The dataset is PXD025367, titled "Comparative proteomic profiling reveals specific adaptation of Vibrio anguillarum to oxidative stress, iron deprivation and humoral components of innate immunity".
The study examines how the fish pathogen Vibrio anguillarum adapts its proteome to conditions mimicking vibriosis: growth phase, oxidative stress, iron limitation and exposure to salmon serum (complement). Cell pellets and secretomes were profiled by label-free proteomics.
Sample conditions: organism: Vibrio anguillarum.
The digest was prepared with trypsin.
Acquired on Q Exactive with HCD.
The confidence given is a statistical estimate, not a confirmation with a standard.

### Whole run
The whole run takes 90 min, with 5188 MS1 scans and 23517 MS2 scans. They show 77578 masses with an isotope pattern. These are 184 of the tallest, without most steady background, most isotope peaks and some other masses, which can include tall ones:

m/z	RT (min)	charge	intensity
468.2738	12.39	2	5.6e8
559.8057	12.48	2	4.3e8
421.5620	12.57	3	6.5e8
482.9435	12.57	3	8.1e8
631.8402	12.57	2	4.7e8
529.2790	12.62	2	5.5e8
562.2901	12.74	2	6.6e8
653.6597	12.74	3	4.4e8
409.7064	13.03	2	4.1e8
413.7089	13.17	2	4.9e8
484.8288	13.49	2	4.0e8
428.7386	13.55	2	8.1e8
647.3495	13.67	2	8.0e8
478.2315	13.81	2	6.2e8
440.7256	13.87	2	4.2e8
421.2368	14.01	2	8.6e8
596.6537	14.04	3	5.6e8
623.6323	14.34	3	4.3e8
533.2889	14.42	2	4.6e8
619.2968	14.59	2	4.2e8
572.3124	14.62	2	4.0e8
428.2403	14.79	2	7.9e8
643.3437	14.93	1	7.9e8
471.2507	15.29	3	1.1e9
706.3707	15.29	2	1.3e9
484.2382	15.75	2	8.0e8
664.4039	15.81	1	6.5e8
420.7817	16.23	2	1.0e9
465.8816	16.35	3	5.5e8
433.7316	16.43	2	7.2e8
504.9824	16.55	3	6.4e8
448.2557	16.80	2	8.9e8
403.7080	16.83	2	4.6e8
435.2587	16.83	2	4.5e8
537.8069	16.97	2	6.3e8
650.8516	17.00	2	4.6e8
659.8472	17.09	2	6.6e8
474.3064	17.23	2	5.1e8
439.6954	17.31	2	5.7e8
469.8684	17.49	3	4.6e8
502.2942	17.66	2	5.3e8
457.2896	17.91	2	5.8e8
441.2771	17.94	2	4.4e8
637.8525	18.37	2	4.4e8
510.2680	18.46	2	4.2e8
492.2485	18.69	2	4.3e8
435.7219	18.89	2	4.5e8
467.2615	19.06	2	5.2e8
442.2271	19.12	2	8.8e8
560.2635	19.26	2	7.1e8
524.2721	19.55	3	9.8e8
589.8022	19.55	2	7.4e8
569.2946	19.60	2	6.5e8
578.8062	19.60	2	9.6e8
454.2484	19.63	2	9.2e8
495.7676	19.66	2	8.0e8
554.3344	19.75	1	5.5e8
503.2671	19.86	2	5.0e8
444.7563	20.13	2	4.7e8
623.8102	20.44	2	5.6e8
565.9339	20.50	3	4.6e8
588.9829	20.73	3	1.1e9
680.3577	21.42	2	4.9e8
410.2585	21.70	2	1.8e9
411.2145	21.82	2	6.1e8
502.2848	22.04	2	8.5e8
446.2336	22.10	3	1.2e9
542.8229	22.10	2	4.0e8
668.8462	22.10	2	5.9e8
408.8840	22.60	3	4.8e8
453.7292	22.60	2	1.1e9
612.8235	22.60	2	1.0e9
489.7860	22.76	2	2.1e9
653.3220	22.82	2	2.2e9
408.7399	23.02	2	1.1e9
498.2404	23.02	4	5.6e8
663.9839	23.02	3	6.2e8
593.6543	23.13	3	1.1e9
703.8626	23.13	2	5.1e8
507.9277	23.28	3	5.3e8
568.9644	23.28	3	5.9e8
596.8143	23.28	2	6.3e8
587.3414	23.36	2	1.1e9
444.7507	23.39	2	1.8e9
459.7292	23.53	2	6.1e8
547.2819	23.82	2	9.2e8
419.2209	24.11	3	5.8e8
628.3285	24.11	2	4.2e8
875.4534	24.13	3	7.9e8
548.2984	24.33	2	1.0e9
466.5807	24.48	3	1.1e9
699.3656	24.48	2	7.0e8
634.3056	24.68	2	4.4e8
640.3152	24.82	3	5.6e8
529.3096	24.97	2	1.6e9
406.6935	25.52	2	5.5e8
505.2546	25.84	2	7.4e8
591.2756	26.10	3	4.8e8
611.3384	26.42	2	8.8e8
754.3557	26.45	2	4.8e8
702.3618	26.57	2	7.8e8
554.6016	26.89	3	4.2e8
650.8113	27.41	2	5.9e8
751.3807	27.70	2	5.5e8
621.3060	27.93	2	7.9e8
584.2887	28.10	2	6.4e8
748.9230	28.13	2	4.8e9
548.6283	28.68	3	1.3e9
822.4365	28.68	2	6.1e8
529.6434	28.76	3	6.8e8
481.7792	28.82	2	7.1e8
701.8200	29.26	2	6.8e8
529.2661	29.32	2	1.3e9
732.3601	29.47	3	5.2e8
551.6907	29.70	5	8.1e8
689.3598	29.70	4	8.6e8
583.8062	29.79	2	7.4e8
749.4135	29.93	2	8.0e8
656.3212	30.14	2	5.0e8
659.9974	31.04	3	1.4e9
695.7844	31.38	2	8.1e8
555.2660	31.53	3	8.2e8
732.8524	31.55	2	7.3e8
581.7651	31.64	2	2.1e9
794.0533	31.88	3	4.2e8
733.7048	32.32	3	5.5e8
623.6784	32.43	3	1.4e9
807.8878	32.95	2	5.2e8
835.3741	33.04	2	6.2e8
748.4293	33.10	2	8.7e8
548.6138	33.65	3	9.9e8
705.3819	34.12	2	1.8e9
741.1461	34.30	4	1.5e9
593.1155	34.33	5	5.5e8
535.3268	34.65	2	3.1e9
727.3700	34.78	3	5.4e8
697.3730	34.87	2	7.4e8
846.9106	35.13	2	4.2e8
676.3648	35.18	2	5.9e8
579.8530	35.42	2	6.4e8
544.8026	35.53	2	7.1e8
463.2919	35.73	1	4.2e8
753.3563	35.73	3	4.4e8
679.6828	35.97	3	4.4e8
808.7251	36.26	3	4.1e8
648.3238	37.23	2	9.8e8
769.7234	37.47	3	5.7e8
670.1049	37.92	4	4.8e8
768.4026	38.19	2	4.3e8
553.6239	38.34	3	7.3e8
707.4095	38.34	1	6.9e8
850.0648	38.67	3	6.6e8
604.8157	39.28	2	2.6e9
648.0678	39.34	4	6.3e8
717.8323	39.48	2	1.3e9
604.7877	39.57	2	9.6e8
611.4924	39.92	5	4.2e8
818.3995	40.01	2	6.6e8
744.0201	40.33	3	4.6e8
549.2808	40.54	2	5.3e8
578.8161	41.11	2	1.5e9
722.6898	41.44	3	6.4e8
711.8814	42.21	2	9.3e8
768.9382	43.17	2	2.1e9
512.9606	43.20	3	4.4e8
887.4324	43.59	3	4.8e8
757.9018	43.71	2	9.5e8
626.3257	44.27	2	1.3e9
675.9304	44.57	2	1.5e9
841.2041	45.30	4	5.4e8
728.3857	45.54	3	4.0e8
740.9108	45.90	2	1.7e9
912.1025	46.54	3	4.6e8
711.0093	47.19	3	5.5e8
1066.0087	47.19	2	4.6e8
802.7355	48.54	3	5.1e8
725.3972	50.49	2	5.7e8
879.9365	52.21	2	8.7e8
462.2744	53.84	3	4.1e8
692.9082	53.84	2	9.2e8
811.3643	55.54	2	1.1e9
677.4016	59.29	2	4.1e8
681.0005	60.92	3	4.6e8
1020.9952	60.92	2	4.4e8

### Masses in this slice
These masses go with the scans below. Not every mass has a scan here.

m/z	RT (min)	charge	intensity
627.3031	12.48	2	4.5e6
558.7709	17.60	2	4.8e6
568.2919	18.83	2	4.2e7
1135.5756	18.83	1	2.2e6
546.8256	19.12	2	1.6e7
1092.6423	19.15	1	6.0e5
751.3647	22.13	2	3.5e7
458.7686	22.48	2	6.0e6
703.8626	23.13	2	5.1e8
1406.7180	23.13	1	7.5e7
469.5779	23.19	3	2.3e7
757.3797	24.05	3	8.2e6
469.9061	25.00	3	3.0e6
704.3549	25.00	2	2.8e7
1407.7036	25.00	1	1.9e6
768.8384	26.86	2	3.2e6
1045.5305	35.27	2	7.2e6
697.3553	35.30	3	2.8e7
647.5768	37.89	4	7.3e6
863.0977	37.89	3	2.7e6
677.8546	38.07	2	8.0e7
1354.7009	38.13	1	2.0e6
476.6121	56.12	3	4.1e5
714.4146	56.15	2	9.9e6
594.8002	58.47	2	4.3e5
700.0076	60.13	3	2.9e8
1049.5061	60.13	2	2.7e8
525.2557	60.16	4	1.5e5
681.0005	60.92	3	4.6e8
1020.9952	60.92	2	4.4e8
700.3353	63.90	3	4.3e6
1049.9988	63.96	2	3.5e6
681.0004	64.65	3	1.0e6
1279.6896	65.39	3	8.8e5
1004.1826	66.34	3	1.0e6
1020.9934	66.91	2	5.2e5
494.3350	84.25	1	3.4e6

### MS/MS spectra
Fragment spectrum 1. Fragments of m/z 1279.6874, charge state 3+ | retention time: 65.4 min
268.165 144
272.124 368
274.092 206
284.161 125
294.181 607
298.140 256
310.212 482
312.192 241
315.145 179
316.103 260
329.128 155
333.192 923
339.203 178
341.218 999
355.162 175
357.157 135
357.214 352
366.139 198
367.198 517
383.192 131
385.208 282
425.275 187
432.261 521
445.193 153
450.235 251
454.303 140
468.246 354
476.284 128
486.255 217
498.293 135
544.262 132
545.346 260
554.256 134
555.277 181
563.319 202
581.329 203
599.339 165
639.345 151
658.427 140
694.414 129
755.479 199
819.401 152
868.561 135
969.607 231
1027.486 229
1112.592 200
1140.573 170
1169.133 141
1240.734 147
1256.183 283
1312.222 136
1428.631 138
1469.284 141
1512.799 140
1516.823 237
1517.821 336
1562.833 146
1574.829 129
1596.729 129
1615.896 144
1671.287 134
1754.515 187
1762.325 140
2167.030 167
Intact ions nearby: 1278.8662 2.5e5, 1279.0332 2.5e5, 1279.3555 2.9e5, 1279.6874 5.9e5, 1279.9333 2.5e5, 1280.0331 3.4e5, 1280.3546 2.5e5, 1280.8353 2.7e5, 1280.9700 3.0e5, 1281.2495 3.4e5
Proposed peptide: ITLPSSITSWQ[+0.9840]ITAIGLSNTHGIC[+57.0215]VSEPLTLIVWK
Chance of being right: 70%
Interpreted peaks:
272.124 PSS internal
294.181 TLP-18 internal
310.212 b3-18
312.192 TLP internal
333.192 y2
385.208 LPSS internal
425.275 b4
432.261 y3
486.255 PSSIT internal
545.346 y4
581.329 b6-18
599.339 b6
658.427 y5
694.414 b7-18
969.607 y8
1112.592 y20(2+)
1169.133 y21(2+)
1469.284 y26(2+)
1512.799 y27(2+)

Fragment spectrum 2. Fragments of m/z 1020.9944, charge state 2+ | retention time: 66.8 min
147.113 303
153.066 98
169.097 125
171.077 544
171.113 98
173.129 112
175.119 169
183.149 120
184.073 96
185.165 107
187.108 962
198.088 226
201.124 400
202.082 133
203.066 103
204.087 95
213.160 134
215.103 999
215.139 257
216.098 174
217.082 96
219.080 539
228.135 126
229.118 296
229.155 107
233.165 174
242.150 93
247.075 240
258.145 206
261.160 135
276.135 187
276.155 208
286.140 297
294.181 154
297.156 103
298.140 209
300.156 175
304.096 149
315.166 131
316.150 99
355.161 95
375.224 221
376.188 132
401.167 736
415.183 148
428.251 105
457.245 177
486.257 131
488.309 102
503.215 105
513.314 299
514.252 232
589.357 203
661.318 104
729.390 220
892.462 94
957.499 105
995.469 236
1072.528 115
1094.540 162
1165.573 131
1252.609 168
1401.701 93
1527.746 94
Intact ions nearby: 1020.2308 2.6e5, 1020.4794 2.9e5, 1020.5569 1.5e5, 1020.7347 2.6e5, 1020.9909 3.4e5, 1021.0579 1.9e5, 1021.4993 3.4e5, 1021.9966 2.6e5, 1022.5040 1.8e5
Proposed peptide: DVADLFQSAVCSSETLVEK
Chance of being right: 99%
Interpreted peaks:
147.113 y1
171.113 VA internal
185.165 LV-28 internal
187.108 a2
198.088 QS-18 internal
201.124 DL-28 internal
213.160 LV internal
215.103 b2
215.139 TL internal
216.098 QS internal
217.082 SE internal
229.118 DL internal
233.165 LF-28 internal
258.145 a3
261.160 LF internal
276.135 FQ internal
276.155 y2
286.140 b3
300.156 ADL internal
375.224 y3
376.188 DLF internal
401.167 b4
486.257 a5
488.309 y4
514.252 b5
589.357 y5
661.318 b6
892.462 y8
995.469 y9
1094.540 y10
1165.573 y11
1252.609 y12
1527.746 y14

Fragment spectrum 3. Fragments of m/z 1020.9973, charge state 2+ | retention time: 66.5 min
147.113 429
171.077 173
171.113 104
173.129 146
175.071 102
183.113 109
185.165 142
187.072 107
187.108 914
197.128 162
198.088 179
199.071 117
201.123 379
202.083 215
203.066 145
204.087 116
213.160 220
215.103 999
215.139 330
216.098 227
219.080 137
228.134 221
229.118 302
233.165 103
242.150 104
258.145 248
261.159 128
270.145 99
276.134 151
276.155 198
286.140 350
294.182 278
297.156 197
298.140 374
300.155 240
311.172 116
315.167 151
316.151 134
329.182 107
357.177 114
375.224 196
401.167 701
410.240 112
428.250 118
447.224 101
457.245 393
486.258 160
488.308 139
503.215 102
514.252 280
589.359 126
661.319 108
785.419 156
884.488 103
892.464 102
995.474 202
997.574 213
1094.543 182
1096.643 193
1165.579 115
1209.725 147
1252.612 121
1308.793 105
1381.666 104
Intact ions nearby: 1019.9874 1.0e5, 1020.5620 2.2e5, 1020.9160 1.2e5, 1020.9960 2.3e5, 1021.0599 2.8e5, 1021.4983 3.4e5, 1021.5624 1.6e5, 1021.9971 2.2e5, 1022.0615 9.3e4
The same precursor as scan 2 and at about the same time. The peaks in common include that scan's y3, y4, y5, y8, y9, y10, y11 and y12.
Proposed peptide: DVADLFQSAVCSSETLVEK
Chance of being right: 99%
Interpreted peaks:
147.113 y1
171.113 VA internal
175.071 SS internal
185.165 LV-28 internal
187.072 AD internal
187.108 a2
197.128 TL-18 internal
198.088 QS-18 internal
201.123 DL-28 internal
213.160 LV internal
215.103 b2
215.139 TL internal
216.098 QS internal
229.118 DL internal
233.165 LF-28 internal
258.145 a3
261.159 LF internal
276.134 FQ internal
276.155 y2
286.140 b3
300.155 ADL internal
375.224 y3
401.167 b4
447.224 ADLF internal
486.258 a5
488.308 y4
514.252 b5
589.359 y5
661.319 b6
892.464 y8
995.474 y9
1094.543 y10
1165.579 y11
1252.612 y12

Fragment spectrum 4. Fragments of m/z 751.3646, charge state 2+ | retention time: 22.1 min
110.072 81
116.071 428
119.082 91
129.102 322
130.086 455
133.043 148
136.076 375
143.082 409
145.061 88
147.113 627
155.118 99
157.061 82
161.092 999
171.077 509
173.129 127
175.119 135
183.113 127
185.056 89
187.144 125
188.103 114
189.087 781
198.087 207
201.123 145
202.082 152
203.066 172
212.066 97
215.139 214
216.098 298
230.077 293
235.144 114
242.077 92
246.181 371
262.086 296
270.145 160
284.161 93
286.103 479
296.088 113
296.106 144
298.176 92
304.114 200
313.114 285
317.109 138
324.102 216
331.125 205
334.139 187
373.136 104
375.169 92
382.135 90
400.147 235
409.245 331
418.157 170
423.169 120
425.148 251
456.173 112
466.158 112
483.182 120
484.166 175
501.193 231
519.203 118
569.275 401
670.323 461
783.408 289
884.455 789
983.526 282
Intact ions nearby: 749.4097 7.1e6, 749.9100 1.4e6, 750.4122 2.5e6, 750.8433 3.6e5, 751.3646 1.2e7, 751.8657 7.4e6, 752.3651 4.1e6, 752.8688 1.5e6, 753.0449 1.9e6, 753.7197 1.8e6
Proposed peptide: TSDNTVTLTC[+57.0215]YVK
Chance of being right: 99%
Interpreted peaks:
129.102 y1-18
130.086 y1-17
133.043 C(cam) immonium
136.076 Y immonium
147.113 y1
161.092 a2
171.077 b2-18
173.129 TV-28 internal
183.113 TV-18 internal
185.056 SD-18 internal
187.144 TL-28 internal
188.103 NT-28 internal
189.087 b2
198.087 NT-18 internal
201.123 TV internal
202.082 DN-28 internal
203.066 SD internal
215.139 TL internal
216.098 NT internal
230.077 DN internal
246.181 y2
262.086 TC[+57.0215] internal
286.103 b3-18
296.106 C[+57.0215]Y-28 internal
304.114 b3
313.114 DNT-18 internal
317.109 SDN internal
324.102 C[+57.0215]Y internal
331.125 DNT internal
375.169 LTC[+57.0215] internal
400.147 b4-18
409.245 y3
418.157 b4
423.169 C[+57.0215]YV internal
425.148 TC[+57.0215]Y internal
501.193 b5-18
519.203 b5
569.275 y4
670.323 y5
783.408 y6
884.455 y7
983.526 y8

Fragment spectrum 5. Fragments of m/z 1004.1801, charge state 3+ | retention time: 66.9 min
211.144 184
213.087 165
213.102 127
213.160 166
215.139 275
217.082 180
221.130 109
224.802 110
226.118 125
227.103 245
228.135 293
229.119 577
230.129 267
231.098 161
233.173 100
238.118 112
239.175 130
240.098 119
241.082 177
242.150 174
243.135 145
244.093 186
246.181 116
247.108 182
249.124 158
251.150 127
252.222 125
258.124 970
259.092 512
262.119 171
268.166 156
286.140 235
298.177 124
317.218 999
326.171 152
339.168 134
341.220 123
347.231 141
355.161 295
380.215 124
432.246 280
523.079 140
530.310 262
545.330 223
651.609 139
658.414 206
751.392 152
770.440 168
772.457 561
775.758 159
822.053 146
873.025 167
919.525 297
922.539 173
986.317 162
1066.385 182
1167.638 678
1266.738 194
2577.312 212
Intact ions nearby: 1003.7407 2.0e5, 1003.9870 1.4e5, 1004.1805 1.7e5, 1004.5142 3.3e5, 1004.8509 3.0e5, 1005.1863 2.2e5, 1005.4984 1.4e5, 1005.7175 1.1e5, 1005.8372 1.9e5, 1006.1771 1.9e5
Proposed peptide: WAITAAHVVDGYEESTLTFFGGLIDGIK
Chance of being right: 90%
Interpreted peaks:
228.135 GGL internal
230.129 a2
258.124 b2
262.119 FGG internal
286.140 IDG internal
317.218 y3
341.220 GGLI internal
432.246 y4
545.330 y5
658.414 y6
751.392 b7
772.457 y8
919.525 y9
1167.638 y11

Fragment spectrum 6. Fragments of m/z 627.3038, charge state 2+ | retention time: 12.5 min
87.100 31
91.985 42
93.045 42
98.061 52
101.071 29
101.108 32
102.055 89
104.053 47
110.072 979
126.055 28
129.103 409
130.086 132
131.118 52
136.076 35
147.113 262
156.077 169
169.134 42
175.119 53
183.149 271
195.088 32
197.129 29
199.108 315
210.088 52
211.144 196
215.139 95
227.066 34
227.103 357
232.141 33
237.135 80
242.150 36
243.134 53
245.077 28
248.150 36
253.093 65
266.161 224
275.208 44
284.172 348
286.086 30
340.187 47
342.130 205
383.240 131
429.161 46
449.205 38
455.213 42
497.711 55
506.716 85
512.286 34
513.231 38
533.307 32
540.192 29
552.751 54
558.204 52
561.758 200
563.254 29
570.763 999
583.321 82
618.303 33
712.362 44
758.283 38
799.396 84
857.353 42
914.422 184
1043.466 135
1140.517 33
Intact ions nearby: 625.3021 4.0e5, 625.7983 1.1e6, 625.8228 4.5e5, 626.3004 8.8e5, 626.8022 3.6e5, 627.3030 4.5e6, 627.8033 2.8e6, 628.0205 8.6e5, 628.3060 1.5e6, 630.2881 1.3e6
Proposed peptide: LPEDSEAEVHK
Chance of being right: 99%
Interpreted peaks:
101.108 K immonium
102.055 E immonium
110.072 H immonium
129.103 y1-18
130.086 y1-17
147.113 y1
183.149 a2
199.108 PE-28 internal
211.144 b2
227.066 ED-18 internal
227.103 PE internal
237.135 VH internal
245.077 ED internal
266.161 y2-18
284.172 y2
340.187 b3
342.130 PED internal
383.240 y3
429.161 PEDS internal
449.205 y8-17(2+)
455.213 b4
512.286 y4
513.231 y9-18(2+)
558.204 PEDSE internal
561.758 y10-18(2+)
570.763 y10(2+)
583.321 y5
618.303 p-18(2+)
712.362 y6
799.396 y7
914.422 y8
1043.466 y9
1140.517 y10

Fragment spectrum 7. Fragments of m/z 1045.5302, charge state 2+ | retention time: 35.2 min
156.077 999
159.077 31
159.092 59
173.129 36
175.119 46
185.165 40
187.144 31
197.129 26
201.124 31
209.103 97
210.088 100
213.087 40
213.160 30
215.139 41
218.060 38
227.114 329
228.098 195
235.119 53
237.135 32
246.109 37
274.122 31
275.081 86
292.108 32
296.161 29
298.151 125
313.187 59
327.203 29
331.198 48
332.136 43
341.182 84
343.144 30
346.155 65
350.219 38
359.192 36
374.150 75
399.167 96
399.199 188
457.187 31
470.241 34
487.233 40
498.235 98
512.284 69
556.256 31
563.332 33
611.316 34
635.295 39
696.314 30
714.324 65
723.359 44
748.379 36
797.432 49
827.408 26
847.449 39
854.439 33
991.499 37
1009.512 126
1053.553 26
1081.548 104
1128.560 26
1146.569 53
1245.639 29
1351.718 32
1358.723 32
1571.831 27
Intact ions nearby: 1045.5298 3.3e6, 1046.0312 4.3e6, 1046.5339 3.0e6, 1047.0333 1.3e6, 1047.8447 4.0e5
Proposed peptide: GTSLC[+57.0215]GGVIVHPDWVITAAH
Chance of being right: 99%
Interpreted peaks:
156.077 y1
159.077 b2
159.092 W immonium
173.129 SL-28 internal
185.165 VI-28 internal
187.144 IT-28 internal
197.129 IT-18 internal
201.124 SL internal
209.103 y2-18
213.087 PD internal
213.160 VI internal
215.139 IT internal
218.060 C[+57.0215]G internal
227.114 y2
228.098 b3-18
235.119 HP internal
237.135 VH internal
246.109 b3
274.122 LC[+57.0215] internal
275.081 C[+57.0215]GG internal
298.151 y3
327.203 GGVI internal
331.198 a4
341.182 b4-18
350.219 IVH internal
359.192 b4
374.150 C[+57.0215]GGV internal
399.167 PDW internal
399.199 y4
498.235 PDWV internal
512.284 y5
611.316 PDWVI internal
714.324 b8-18
797.432 y7
827.408 b9-18
991.499 y9-18
1009.512 y9
1053.553 a11
1081.548 b11
1128.560 y10-18
1146.569 y10
1245.639 y11
1358.723 y12
1571.831 y15

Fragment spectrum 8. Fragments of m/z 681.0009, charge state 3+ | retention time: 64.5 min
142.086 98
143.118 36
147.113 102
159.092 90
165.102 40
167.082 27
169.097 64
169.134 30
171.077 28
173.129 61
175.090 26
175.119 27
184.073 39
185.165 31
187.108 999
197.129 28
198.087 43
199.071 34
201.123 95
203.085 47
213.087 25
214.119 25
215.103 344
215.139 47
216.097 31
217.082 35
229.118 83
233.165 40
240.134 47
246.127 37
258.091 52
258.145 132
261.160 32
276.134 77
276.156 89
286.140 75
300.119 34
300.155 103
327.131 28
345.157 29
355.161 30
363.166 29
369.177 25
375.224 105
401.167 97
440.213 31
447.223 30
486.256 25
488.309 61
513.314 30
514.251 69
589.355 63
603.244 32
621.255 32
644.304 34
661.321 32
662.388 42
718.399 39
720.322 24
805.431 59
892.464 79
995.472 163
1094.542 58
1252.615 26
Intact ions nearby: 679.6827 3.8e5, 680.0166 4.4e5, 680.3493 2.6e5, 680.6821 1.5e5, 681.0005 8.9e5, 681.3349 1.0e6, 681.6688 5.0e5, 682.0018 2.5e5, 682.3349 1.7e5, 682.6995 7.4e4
The same neutral mass as scan 3, in a different charge state, but 2 min earlier. Recurring here: that scan's y2, y3, y4, y5, y8, y9, y10 and y12.
Proposed peptide: DVADLFQSAVCSSETLVEK
Chance of being right: 99%
Interpreted peaks:
147.113 y1
175.090 VC-28 internal
187.108 a2
197.129 TL-18 internal
198.087 QS-18 internal
199.071 SE-18 internal
201.123 DL-28 internal
203.085 VC internal
215.103 b2
215.139 TL internal
216.097 QS internal
217.082 SE internal
229.118 DL internal
233.165 LF-28 internal
258.145 a3
261.160 LF internal
276.134 FQ internal
276.156 y2
286.140 b3
300.155 ADL internal
345.157 FQS-18 internal
363.166 FQS internal
375.224 y3
401.167 b4
447.223 ADLF internal
486.256 a5
488.309 y4
514.251 b5
589.355 y5
661.321 b6
718.399 y6
805.431 y7
892.464 y8
995.472 y9
1094.542 y10
1252.615 y12

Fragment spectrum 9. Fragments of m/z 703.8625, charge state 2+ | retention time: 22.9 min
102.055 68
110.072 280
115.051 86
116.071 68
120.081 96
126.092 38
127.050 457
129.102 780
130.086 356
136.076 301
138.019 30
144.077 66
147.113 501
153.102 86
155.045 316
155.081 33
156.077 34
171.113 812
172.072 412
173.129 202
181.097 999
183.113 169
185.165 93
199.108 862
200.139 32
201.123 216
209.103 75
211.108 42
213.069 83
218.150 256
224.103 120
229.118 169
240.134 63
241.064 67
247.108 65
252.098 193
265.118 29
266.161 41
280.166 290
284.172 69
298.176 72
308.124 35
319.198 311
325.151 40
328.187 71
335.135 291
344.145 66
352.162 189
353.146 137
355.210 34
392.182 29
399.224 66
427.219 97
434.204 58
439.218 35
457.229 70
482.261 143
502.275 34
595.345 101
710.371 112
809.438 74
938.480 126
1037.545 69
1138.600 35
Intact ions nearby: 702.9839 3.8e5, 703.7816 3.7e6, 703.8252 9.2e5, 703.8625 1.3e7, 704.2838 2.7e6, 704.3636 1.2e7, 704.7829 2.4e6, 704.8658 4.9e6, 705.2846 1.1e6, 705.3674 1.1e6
Proposed peptide: GNPTVEVDLYTAK
Chance of being right: 99%
Interpreted peaks:
102.055 E immonium
129.102 y1-18
130.086 y1-17
136.076 Y immonium
144.077 a2
147.113 y1
155.045 b2-17
172.072 b2
200.139 y2-18
201.123 y2-17
218.150 y2
252.098 b3-17
280.166 PTV-18 internal
298.176 PTV internal
319.198 y3
328.187 VEV internal
344.145 EVD internal
352.162 b4-18
353.146 b4-17
392.182 DLY internal
427.219 PTVE internal
457.229 EVDL internal
482.261 y4
595.345 y5
710.371 y6
809.438 y7
938.480 y8
1037.545 y9
1138.600 y10

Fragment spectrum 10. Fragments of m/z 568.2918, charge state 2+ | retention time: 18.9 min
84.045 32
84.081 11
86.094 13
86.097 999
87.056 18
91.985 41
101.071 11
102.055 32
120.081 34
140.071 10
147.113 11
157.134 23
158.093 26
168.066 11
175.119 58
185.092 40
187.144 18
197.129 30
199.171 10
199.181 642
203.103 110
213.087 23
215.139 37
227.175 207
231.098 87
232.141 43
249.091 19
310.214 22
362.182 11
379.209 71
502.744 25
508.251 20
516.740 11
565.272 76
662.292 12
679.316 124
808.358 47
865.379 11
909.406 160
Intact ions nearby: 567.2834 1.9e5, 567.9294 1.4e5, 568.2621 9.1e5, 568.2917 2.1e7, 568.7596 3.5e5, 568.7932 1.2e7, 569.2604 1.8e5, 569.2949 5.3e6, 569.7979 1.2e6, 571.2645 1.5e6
Proposed peptide: LLTENGEFGR
Chance of being right: 99%
Interpreted peaks:
84.045 E-18 immonium
86.097 L/I immonium
87.056 N immonium
102.055 E immonium
120.081 F immonium
158.093 y1-17
175.119 y1
187.144 LT-28 internal
197.129 LT-18 internal
199.181 a2
203.103 TE-28 internal
213.087 TE-18 internal
215.139 LT internal
227.175 b2
231.098 TE internal
232.141 y2
310.214 b3-18
362.182 y3-17
379.209 y3
502.744 y9-18(2+)
508.251 y4
565.272 y5
662.292 y6-17
679.316 y6
808.358 y7
909.406 y8

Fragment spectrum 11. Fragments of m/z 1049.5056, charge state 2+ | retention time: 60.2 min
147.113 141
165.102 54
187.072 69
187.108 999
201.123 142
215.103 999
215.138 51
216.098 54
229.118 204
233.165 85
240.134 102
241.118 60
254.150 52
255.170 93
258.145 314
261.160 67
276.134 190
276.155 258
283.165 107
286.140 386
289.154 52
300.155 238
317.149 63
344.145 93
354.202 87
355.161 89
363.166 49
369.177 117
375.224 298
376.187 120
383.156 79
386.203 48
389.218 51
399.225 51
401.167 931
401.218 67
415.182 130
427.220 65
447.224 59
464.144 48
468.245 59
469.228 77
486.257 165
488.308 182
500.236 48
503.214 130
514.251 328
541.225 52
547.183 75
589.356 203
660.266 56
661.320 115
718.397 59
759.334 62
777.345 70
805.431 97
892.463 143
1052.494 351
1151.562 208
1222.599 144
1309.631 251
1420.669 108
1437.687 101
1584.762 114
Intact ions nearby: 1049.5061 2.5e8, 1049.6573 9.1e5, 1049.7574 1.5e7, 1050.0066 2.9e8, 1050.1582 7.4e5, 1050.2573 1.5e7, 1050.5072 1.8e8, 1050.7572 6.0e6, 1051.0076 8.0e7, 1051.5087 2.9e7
Relative to scan 8, this peptide measures about 57.02 Da heavier. The peaks in common include scan 8's y1, y2, y3, y4, y5, y6, y7 and y8. Shifted by that mass: scan 8's y9 to 1052.494, y10 to 1151.562, y12 to 1309.631.
Proposed peptide: DVADLFQSAVC[+57.0215]SSETLVEK
Chance of being right: 99%
Interpreted peaks:
147.113 y1
187.072 AD internal
187.108 a2
201.123 DL-28 internal
215.103 b2
215.138 TL internal
216.098 QS internal
229.118 DL internal
233.165 LF-28 internal
258.145 a3
261.160 LF internal
276.134 FQ internal
276.155 y2
286.140 b3
300.155 ADL internal
363.166 FQS internal
375.224 y3
376.187 DLF internal
383.156 b4-18
386.203 QSAV internal
389.218 LFQ internal
399.225 VADL internal
401.167 b4
447.224 ADLF internal
464.144 C[+57.0215]SSE internal
486.257 a5
488.308 y4
514.251 b5
589.356 y5
661.320 b6
718.397 y6
805.431 y7
892.463 y8
1052.494 y9
1151.562 y10
1222.599 y11
1309.631 y12
1420.669 y13-17
1437.687 y13
1584.762 y14

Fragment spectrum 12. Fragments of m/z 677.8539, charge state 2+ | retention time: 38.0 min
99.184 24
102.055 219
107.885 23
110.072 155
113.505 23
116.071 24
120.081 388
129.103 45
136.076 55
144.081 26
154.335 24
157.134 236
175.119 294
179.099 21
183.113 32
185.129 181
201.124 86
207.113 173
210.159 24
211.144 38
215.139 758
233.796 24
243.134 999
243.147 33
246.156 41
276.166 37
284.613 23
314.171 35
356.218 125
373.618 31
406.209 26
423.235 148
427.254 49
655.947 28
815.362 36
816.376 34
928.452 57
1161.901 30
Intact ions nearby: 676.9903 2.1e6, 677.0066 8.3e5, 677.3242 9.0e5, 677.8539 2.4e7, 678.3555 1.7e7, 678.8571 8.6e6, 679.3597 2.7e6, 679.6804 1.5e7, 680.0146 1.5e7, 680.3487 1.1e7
Proposed peptide: LELAINYDFTR
Chance of being right: 99%
Interpreted peaks:
102.055 E immonium
120.081 F immonium
136.076 Y immonium
157.134 LA-28 internal
175.119 y1
185.129 LA internal
215.139 a2
243.134 b2
276.166 y2
314.171 ELA internal
356.218 b3
406.209 y3-17
423.235 y3
427.254 b4
815.362 y6
928.452 y7

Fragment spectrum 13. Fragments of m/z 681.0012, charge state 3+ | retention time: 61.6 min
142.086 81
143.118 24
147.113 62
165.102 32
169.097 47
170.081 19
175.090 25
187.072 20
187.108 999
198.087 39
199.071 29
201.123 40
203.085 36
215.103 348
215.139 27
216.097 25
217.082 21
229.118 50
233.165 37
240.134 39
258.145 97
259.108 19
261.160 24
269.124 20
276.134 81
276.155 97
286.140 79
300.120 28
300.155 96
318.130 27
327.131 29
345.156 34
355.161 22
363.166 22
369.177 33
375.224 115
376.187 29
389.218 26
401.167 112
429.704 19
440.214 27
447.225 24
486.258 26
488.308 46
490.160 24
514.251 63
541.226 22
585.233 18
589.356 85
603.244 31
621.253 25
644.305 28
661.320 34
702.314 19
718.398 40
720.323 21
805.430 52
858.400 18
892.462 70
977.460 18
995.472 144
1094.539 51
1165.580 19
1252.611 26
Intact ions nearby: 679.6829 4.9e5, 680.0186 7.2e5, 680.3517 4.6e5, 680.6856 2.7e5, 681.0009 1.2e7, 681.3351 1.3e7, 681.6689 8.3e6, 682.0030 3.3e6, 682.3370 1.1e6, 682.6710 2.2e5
The same precursor as scan 8, but 3 min earlier. Shared peaks include scan 8's y4, y5, y6, y7, y8, y9, y10 and y12.
Proposed peptide: DVADLFQSAVCSSETLVEK
Chance of being right: 99%
Interpreted peaks:
147.113 y1
175.090 VC-28 internal
187.072 AD internal
187.108 a2
198.087 QS-18 internal
199.071 SE-18 internal
201.123 DL-28 internal
203.085 VC internal
215.103 b2
215.139 TL internal
216.097 QS internal
217.082 SE internal
229.118 DL internal
233.165 LF-28 internal
258.145 a3
261.160 LF internal
276.134 FQ internal
276.155 y2
286.140 b3
300.120 SET-18 internal
300.155 ADL internal
318.130 SET internal
345.156 FQS-18 internal
363.166 FQS internal
375.224 y3
376.187 DLF internal
389.218 LFQ internal
401.167 b4
447.225 ADLF internal
486.258 a5
488.308 y4
514.251 b5
589.356 y5
661.320 b6
718.398 y6
805.430 y7
858.400 b8-18
892.462 y8
977.460 y9-18
995.472 y9
1094.539 y10
1165.580 y11
1252.611 y12

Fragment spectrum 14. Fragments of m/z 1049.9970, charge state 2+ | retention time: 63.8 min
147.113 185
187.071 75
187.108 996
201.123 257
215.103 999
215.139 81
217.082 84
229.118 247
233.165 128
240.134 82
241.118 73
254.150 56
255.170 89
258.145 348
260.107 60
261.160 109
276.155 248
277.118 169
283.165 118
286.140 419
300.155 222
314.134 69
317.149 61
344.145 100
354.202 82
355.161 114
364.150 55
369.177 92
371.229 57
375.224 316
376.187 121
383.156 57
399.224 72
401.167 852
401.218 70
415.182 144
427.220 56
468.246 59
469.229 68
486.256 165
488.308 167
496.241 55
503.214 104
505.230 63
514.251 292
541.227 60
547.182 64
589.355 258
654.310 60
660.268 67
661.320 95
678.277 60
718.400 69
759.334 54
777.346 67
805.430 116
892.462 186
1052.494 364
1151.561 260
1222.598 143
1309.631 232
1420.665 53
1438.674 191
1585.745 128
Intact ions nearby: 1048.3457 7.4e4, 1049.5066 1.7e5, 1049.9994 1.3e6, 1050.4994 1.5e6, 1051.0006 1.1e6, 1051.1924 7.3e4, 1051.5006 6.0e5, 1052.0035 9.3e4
Relative to scan 11, the neutral mass is about 0.98 Da heavier. The peaks in common include that scan's y5, y6, y7, y8, y9, y10, y11 and y12. Moved by the same mass: that scan's y13 to 1438.674, y14 to 1585.745.
Proposed peptide: DVADLFQ[+0.9840]SAVC[+57.0215]SSETLVEK
Chance of being right: 99%
Interpreted peaks:
147.113 y1
187.071 AD internal
187.108 a2
201.123 DL-28 internal
215.103 b2
215.139 TL internal
217.082 Q[+0.9840]S internal
229.118 DL internal
233.165 LF-28 internal
258.145 a3
260.107 VC[+57.0215] internal
261.160 LF internal
276.155 y2
277.118 FQ[+0.9840] internal
286.140 b3
300.155 ADL internal
364.150 FQ[+0.9840]S internal
375.224 y3
376.187 DLF internal
383.156 b4-18
399.224 VADL internal
401.167 b4
486.256 a5
488.308 y4
496.241 b5-18
505.230 DLFQ[+0.9840] internal
514.251 b5
589.355 y5
661.320 b6
718.400 y6
805.430 y7
892.462 y8
1052.494 y9
1151.561 y10
1222.598 y11
1309.631 y12
1420.665 y13-18
1438.674 y13
1585.745 y14

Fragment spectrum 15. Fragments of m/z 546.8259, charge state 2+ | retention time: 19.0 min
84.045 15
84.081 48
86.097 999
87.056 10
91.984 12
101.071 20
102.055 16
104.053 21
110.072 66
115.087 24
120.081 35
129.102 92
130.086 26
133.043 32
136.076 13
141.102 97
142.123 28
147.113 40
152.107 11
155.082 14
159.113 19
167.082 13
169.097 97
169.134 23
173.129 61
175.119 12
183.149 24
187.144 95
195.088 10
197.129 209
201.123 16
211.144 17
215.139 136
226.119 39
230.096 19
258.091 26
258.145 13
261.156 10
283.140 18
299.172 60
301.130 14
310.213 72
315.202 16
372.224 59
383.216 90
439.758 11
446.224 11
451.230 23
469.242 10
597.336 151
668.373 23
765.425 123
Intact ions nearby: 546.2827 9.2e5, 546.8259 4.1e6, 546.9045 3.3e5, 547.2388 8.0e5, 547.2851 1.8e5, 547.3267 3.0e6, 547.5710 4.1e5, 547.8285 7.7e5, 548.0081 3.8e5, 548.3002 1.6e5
Proposed peptide: LTIPAPQGPAK
Chance of being right: 99%
Interpreted peaks:
84.045 Q-17 immonium
84.081 K-17 immonium
86.097 L/I immonium
101.071 Q immonium
129.102 y1-18
130.086 y1-17
141.102 PA-28 internal
147.113 y1
155.082 GP internal
169.097 PA internal
183.149 IP-28 internal
187.144 a2
197.129 b2-18
201.123 y2-17
211.144 IP internal
215.139 b2
226.119 PQ internal
283.140 PQG internal
299.172 y6(2+)
310.213 b3-18
315.202 y3
372.224 y4
383.216 y8(2+)
439.758 y9(2+)
451.230 PAPQG internal
597.336 y6
668.373 y7
765.425 y8

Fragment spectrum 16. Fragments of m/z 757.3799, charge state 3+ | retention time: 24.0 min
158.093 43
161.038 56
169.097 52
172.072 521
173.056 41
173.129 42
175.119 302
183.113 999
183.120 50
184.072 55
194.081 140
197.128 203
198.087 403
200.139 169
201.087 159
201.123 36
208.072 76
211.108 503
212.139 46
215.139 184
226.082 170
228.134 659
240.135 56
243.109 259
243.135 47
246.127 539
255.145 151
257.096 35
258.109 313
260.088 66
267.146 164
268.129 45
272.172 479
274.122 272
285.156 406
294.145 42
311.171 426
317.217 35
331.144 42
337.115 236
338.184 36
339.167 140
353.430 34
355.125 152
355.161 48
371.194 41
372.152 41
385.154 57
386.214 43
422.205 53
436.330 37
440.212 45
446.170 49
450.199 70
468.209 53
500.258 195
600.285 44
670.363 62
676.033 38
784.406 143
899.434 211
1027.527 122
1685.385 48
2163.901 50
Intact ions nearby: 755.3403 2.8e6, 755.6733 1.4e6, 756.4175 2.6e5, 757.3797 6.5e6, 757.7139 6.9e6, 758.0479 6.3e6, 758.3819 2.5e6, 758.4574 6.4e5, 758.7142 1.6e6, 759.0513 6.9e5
Proposed peptide: LNGAEIC[+57.0215]IGDSLKDNGINNPR
Chance of being right: 99%
Interpreted peaks:
158.093 y1-17
175.119 y1
200.139 a2
211.108 b2-17
228.134 b2
243.109 NGA internal
255.145 y2-17
258.109 GAE internal
260.088 GDS internal
267.146 b3-18
268.129 b3-17
272.172 y2
285.156 b3
331.144 C[+57.0215]IG internal
338.184 b4-18
339.167 b4-17
371.194 GAEI internal
372.152 NGAE internal
386.214 y3
446.170 C[+57.0215]IGD internal
468.209 b5-17
500.258 y4
670.363 y6
784.406 y7
899.434 y8
1027.527 y9

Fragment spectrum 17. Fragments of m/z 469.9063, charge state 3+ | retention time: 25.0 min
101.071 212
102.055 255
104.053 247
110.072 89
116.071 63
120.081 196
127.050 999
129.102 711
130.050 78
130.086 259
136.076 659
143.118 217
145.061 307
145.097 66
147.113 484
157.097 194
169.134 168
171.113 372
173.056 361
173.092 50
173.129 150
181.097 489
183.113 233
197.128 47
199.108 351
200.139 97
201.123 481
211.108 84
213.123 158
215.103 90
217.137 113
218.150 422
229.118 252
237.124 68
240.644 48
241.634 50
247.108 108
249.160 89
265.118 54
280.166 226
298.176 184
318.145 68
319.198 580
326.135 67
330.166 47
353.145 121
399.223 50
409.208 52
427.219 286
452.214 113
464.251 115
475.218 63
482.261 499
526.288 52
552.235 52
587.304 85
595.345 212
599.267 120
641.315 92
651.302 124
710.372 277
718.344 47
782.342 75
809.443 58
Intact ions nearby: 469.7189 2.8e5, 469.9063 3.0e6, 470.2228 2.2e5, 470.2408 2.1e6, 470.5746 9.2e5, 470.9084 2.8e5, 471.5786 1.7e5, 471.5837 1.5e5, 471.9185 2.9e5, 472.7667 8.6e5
Against scan 9, the neutral mass is about 0.99 Da heavier. Shared peaks include that scan's y1, y2, y3, y4, y5, y6 and y7. Moved by the same mass: that scan's b2 to 173.056.
Proposed peptide: GN[+0.9840]PTVEVDLYTAK
Chance of being right: 98%
Interpreted peaks:
102.055 E immonium
129.102 y1-18
130.086 y1-17
136.076 Y immonium
145.061 a2
145.097 TA-28 internal
147.113 y1
171.113 PT-28 internal
173.056 b2
173.092 TA internal
181.097 PT-18 internal
199.108 PT internal
200.139 y2-18
201.123 y2-17
211.108 VE-18 internal
215.103 VD internal
218.150 y2
229.118 VE internal
237.124 YT-28 internal
241.634 y4(2+)
247.108 YT-18 internal
265.118 YT internal
298.176 y5(2+)
319.198 y3
330.166 TVE internal
353.145 b4-18
427.219 PTVE internal
452.214 b5-18
464.251 y4-18
482.261 y4
526.288 PTVEV internal
595.345 y5
599.267 b6
641.315 PTVEVD internal
710.372 y6
809.443 y7

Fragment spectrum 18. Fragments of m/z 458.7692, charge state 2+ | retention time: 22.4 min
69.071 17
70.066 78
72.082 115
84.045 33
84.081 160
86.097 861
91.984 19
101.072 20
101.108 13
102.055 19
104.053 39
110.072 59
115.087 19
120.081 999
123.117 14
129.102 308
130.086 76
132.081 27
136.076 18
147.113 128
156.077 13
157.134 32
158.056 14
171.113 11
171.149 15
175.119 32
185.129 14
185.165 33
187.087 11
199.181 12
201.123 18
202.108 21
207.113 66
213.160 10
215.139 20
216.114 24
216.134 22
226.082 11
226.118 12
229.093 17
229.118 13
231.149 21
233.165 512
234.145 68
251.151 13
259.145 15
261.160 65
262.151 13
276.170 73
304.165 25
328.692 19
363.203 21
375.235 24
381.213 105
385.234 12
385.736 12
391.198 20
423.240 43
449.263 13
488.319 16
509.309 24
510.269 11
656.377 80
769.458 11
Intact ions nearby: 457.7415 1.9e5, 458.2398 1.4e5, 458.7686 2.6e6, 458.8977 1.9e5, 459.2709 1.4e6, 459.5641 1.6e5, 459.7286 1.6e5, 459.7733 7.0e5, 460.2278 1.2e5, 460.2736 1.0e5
Proposed peptide: FIFKFSK
Chance of being right: 99%
Interpreted peaks:
84.081 K-17 immonium
86.097 L/I immonium
101.108 K immonium
120.081 F immonium
129.102 y1-18
130.086 y1-17
147.113 y1
216.134 y2-18
233.165 a2
234.145 y2
261.160 b2
276.170 FK internal
328.692 y5(2+)
363.203 y3-18
381.213 y3
385.234 y6(2+)
423.240 FKF internal
509.309 y4
510.269 FKFS internal
656.377 y5
769.458 y6

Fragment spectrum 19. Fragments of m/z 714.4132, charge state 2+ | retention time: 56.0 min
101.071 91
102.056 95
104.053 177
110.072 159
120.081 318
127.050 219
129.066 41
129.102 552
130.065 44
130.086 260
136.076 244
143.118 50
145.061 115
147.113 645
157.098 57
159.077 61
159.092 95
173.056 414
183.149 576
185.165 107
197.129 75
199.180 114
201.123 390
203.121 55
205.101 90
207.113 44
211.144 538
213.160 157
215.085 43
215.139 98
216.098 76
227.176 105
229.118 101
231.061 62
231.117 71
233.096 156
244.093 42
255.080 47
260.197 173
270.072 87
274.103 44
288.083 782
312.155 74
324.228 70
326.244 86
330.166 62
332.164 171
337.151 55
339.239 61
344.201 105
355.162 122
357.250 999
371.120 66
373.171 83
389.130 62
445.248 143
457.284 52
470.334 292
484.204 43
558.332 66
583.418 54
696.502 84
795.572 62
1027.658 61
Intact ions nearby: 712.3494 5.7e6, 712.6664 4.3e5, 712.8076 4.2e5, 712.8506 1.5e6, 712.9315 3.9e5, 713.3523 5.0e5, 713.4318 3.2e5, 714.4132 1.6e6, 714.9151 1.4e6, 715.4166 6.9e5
Proposed peptide: GDDITMVLILPLK
Chance of being right: 99%
Interpreted peaks:
104.053 M immonium
129.102 y1-18
130.086 y1-17
145.061 a2
147.113 y1
173.056 b2
183.149 LP-28 internal
185.165 VL-28 internal
197.129 IT-18 internal
199.180 LI-28 internal
201.123 DI-28 internal
203.121 MV-28 internal
205.101 TM-28 internal
211.144 LP internal
213.160 VL internal
215.085 TM-18 internal
215.139 IT internal
227.176 LI internal
229.118 DI internal
231.061 DD internal
231.117 MV internal
233.096 TM internal
260.197 y2
270.072 b3-18
288.083 b3
312.155 DIT-18 internal
324.228 ILP internal
326.244 VLI internal
330.166 DIT internal
332.164 TMV internal
339.239 y3-18
344.201 MVL internal
357.250 y3
445.248 ITMV internal
457.284 MVLI internal
470.334 y4
484.204 b5-18
583.418 y5
696.502 y6
795.572 y7
1027.658 y9

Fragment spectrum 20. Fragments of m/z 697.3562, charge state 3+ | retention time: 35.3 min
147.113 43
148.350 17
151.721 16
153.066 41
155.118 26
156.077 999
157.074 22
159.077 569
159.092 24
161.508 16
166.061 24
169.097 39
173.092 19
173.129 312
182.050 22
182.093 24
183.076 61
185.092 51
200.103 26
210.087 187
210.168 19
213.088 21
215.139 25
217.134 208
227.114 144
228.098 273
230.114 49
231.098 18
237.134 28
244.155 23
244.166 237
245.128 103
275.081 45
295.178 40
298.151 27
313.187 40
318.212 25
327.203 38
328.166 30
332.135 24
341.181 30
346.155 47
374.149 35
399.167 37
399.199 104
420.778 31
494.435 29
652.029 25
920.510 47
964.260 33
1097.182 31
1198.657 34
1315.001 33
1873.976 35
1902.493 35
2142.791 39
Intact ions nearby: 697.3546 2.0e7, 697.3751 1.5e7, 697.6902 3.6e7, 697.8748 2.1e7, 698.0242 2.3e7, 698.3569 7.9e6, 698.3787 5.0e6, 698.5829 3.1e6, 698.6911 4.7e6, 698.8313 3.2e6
Same neutral mass as scan 7, in a different charge state and at about the same time. The peaks in common include scan 7's b2, y1, y2, y3 and y4.
Proposed peptide: GTSLC[+57.0215]GGVIVHPDWVITAAH
Chance of being right: 70%
Interpreted peaks:
156.077 y1
159.077 b2
159.092 W immonium
173.092 TA internal
185.092 PD-28 internal
200.103 y4(2+)
213.088 PD internal
215.139 IT internal
227.114 y2
228.098 b3-18
237.134 VH internal
275.081 C[+57.0215]GG internal
298.151 y3
327.203 GGVI internal
341.181 b4-18
374.149 C[+57.0215]GGV internal
399.167 PDW internal
399.199 y4

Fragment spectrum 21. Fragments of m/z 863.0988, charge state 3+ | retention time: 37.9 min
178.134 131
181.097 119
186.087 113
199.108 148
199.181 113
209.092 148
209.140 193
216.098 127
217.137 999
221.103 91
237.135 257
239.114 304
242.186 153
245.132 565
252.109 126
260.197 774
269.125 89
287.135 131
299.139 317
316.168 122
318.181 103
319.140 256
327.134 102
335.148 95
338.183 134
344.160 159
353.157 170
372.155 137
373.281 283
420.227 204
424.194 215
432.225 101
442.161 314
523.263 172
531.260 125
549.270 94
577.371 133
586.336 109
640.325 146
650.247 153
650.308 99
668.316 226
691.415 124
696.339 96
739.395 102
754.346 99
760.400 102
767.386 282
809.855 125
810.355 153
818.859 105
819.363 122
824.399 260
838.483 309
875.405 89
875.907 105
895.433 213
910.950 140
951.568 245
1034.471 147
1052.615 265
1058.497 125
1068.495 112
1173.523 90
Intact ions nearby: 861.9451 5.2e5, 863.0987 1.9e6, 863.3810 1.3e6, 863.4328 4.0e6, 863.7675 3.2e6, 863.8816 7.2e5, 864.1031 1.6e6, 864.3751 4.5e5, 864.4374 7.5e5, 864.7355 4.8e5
Proposed peptide: LMANTHVWDSENHTIFNGFLLK
Chance of being right: 99%
Interpreted peaks:
186.087 AN internal
209.140 HV-28 internal
216.098 NT internal
217.137 a2
221.103 TH-18 internal
237.135 HV internal
239.114 TH internal
242.186 y2-18
245.132 b2
252.109 NH internal
260.197 y2
269.125 ANT-18 internal
287.135 ANT internal
316.168 b3
318.181 GFL internal
319.140 FNG internal
335.148 NTH-18 internal
338.183 THV internal
353.157 NTH internal
373.281 y3
424.194 ANTH internal
432.225 IFNG internal
531.260 b5
577.371 y5
586.336 y10-18(2+)
640.325 a6
650.308 b6-18
668.316 b6
691.415 y6
739.395 a7
760.400 y13(2+)
767.386 b7
809.855 b14-18(2+)
810.355 b14-17(2+)
818.859 b14(2+)
819.363 b14(2+) 13C
838.483 y7
875.405 b15(2+)
875.907 b15(2+) 13C
910.950 y15(2+)
951.568 y8
1034.471 b18(2+)
1052.615 y9
1068.495 b9

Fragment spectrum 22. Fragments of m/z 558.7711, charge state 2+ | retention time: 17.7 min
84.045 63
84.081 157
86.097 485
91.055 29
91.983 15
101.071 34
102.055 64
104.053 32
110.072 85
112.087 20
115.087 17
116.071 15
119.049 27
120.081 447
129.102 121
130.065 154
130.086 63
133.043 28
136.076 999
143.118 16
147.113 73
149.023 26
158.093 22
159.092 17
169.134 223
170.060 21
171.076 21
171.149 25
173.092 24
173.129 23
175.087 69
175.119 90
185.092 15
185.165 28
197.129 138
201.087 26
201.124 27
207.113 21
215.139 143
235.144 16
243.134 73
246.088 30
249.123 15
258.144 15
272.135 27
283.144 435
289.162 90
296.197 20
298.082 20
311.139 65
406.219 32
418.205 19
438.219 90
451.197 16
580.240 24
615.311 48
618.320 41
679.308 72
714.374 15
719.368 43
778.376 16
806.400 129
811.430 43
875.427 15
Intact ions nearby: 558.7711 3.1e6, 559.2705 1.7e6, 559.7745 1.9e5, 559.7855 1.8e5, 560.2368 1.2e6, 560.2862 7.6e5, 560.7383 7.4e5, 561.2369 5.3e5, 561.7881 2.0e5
Proposed peptide: YFSTSLENR
Chance of being right: 99%
Interpreted peaks:
84.045 E-18 immonium
86.097 L/I immonium
102.055 E immonium
112.087 R-17 immonium
120.081 F immonium
136.076 Y immonium
158.093 y1-17
173.129 SL-28 internal
175.119 y1
201.124 SL internal
215.139 LE-28 internal
243.134 LE internal
272.135 y2-17
283.144 a2
289.162 y2
311.139 b2
418.205 y3
618.320 y5
719.368 y6
806.400 y7

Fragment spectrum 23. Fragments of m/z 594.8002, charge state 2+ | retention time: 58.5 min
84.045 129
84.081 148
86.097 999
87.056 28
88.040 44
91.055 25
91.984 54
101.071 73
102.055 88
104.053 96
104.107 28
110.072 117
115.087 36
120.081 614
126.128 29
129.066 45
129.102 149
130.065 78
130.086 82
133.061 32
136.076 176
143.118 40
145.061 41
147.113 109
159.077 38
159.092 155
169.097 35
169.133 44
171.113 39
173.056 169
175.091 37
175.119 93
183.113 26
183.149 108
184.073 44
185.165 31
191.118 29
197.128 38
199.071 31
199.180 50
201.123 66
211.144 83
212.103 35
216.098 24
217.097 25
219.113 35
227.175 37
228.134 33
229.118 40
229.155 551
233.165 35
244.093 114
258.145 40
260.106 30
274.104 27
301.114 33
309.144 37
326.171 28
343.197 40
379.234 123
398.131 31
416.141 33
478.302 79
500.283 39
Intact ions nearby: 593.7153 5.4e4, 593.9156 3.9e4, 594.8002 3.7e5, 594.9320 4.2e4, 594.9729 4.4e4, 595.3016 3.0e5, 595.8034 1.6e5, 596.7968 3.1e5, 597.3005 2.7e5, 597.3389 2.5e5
Proposed peptide: DGAGDVAFINPL
Chance of being right: 99%
Interpreted peaks:
86.097 L/I immonium
87.056 N immonium
88.040 a1
101.071 GA-28 internal
120.081 F immonium
129.066 GA internal
143.118 VA-28 internal
145.061 a2
171.113 VA internal
173.056 b2
191.118 AF-28 internal
211.144 y2-18
212.103 NP internal
216.098 a3
219.113 AF internal
228.134 IN internal
229.155 y2
244.093 b3
301.114 b4
326.171 y3-17
343.197 y3
398.131 b5-18
416.141 b5

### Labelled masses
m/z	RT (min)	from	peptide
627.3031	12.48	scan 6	LPEDSEAEVHK
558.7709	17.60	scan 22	YFSTSLENR
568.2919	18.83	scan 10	LLTENGEFGR
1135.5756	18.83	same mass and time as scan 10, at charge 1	LLTENGEFGR
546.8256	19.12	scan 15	LTIPAPQGPAK
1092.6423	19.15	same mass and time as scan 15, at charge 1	LTIPAPQGPAK
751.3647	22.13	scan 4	TSDNTVTLTC[+57.0215]YVK
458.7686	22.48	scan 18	FIFKFSK
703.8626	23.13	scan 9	GNPTVEVDLYTAK
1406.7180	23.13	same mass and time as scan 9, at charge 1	GNPTVEVDLYTAK
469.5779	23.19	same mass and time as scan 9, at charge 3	GNPTVEVDLYTAK
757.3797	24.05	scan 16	LNGAEIC[+57.0215]IGDSLKDNGINNPR
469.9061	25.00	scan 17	GN[+0.9840]PTVEVDLYTAK
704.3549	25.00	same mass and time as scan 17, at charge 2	GN[+0.9840]PTVEVDLYTAK
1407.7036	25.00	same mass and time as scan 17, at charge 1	GN[+0.9840]PTVEVDLYTAK
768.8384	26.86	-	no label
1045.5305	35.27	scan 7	GTSLC[+57.0215]GGVIVHPDWVITAAH
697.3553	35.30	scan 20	GTSLC[+57.0215]GGVIVHPDWVITAAH (uncertain)
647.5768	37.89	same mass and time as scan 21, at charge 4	LMANTHVWDSENHTIFNGFLLK
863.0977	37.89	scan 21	LMANTHVWDSENHTIFNGFLLK
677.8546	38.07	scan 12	LELAINYDFTR
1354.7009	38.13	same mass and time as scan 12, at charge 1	LELAINYDFTR
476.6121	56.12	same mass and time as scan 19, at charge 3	GDDITMVLILPLK
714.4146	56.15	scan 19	GDDITMVLILPLK
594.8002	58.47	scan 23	DGAGDVAFINPL
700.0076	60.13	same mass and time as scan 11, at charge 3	DVADLFQSAVC[+57.0215]SSETLVEK
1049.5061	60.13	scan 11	DVADLFQSAVC[+57.0215]SSETLVEK
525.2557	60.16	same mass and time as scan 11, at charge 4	DVADLFQSAVC[+57.0215]SSETLVEK
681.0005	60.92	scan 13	DVADLFQSAVCSSETLVEK
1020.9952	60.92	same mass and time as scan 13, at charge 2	DVADLFQSAVCSSETLVEK
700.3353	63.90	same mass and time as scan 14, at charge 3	DVADLFQ[+0.9840]SAVC[+57.0215]SSETLVEK
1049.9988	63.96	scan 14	DVADLFQ[+0.9840]SAVC[+57.0215]SSETLVEK
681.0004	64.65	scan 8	DVADLFQSAVCSSETLVEK
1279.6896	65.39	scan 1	ITLPSSITSWQ[+0.9840]ITAIGLSNTHGIC[+57.0215]VSEPLTLIVWK (uncertain)
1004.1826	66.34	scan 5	WAITAAHVVDGYEESTLTFFGGLIDGIK
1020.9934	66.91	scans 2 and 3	DVADLFQSAVCSSETLVEK
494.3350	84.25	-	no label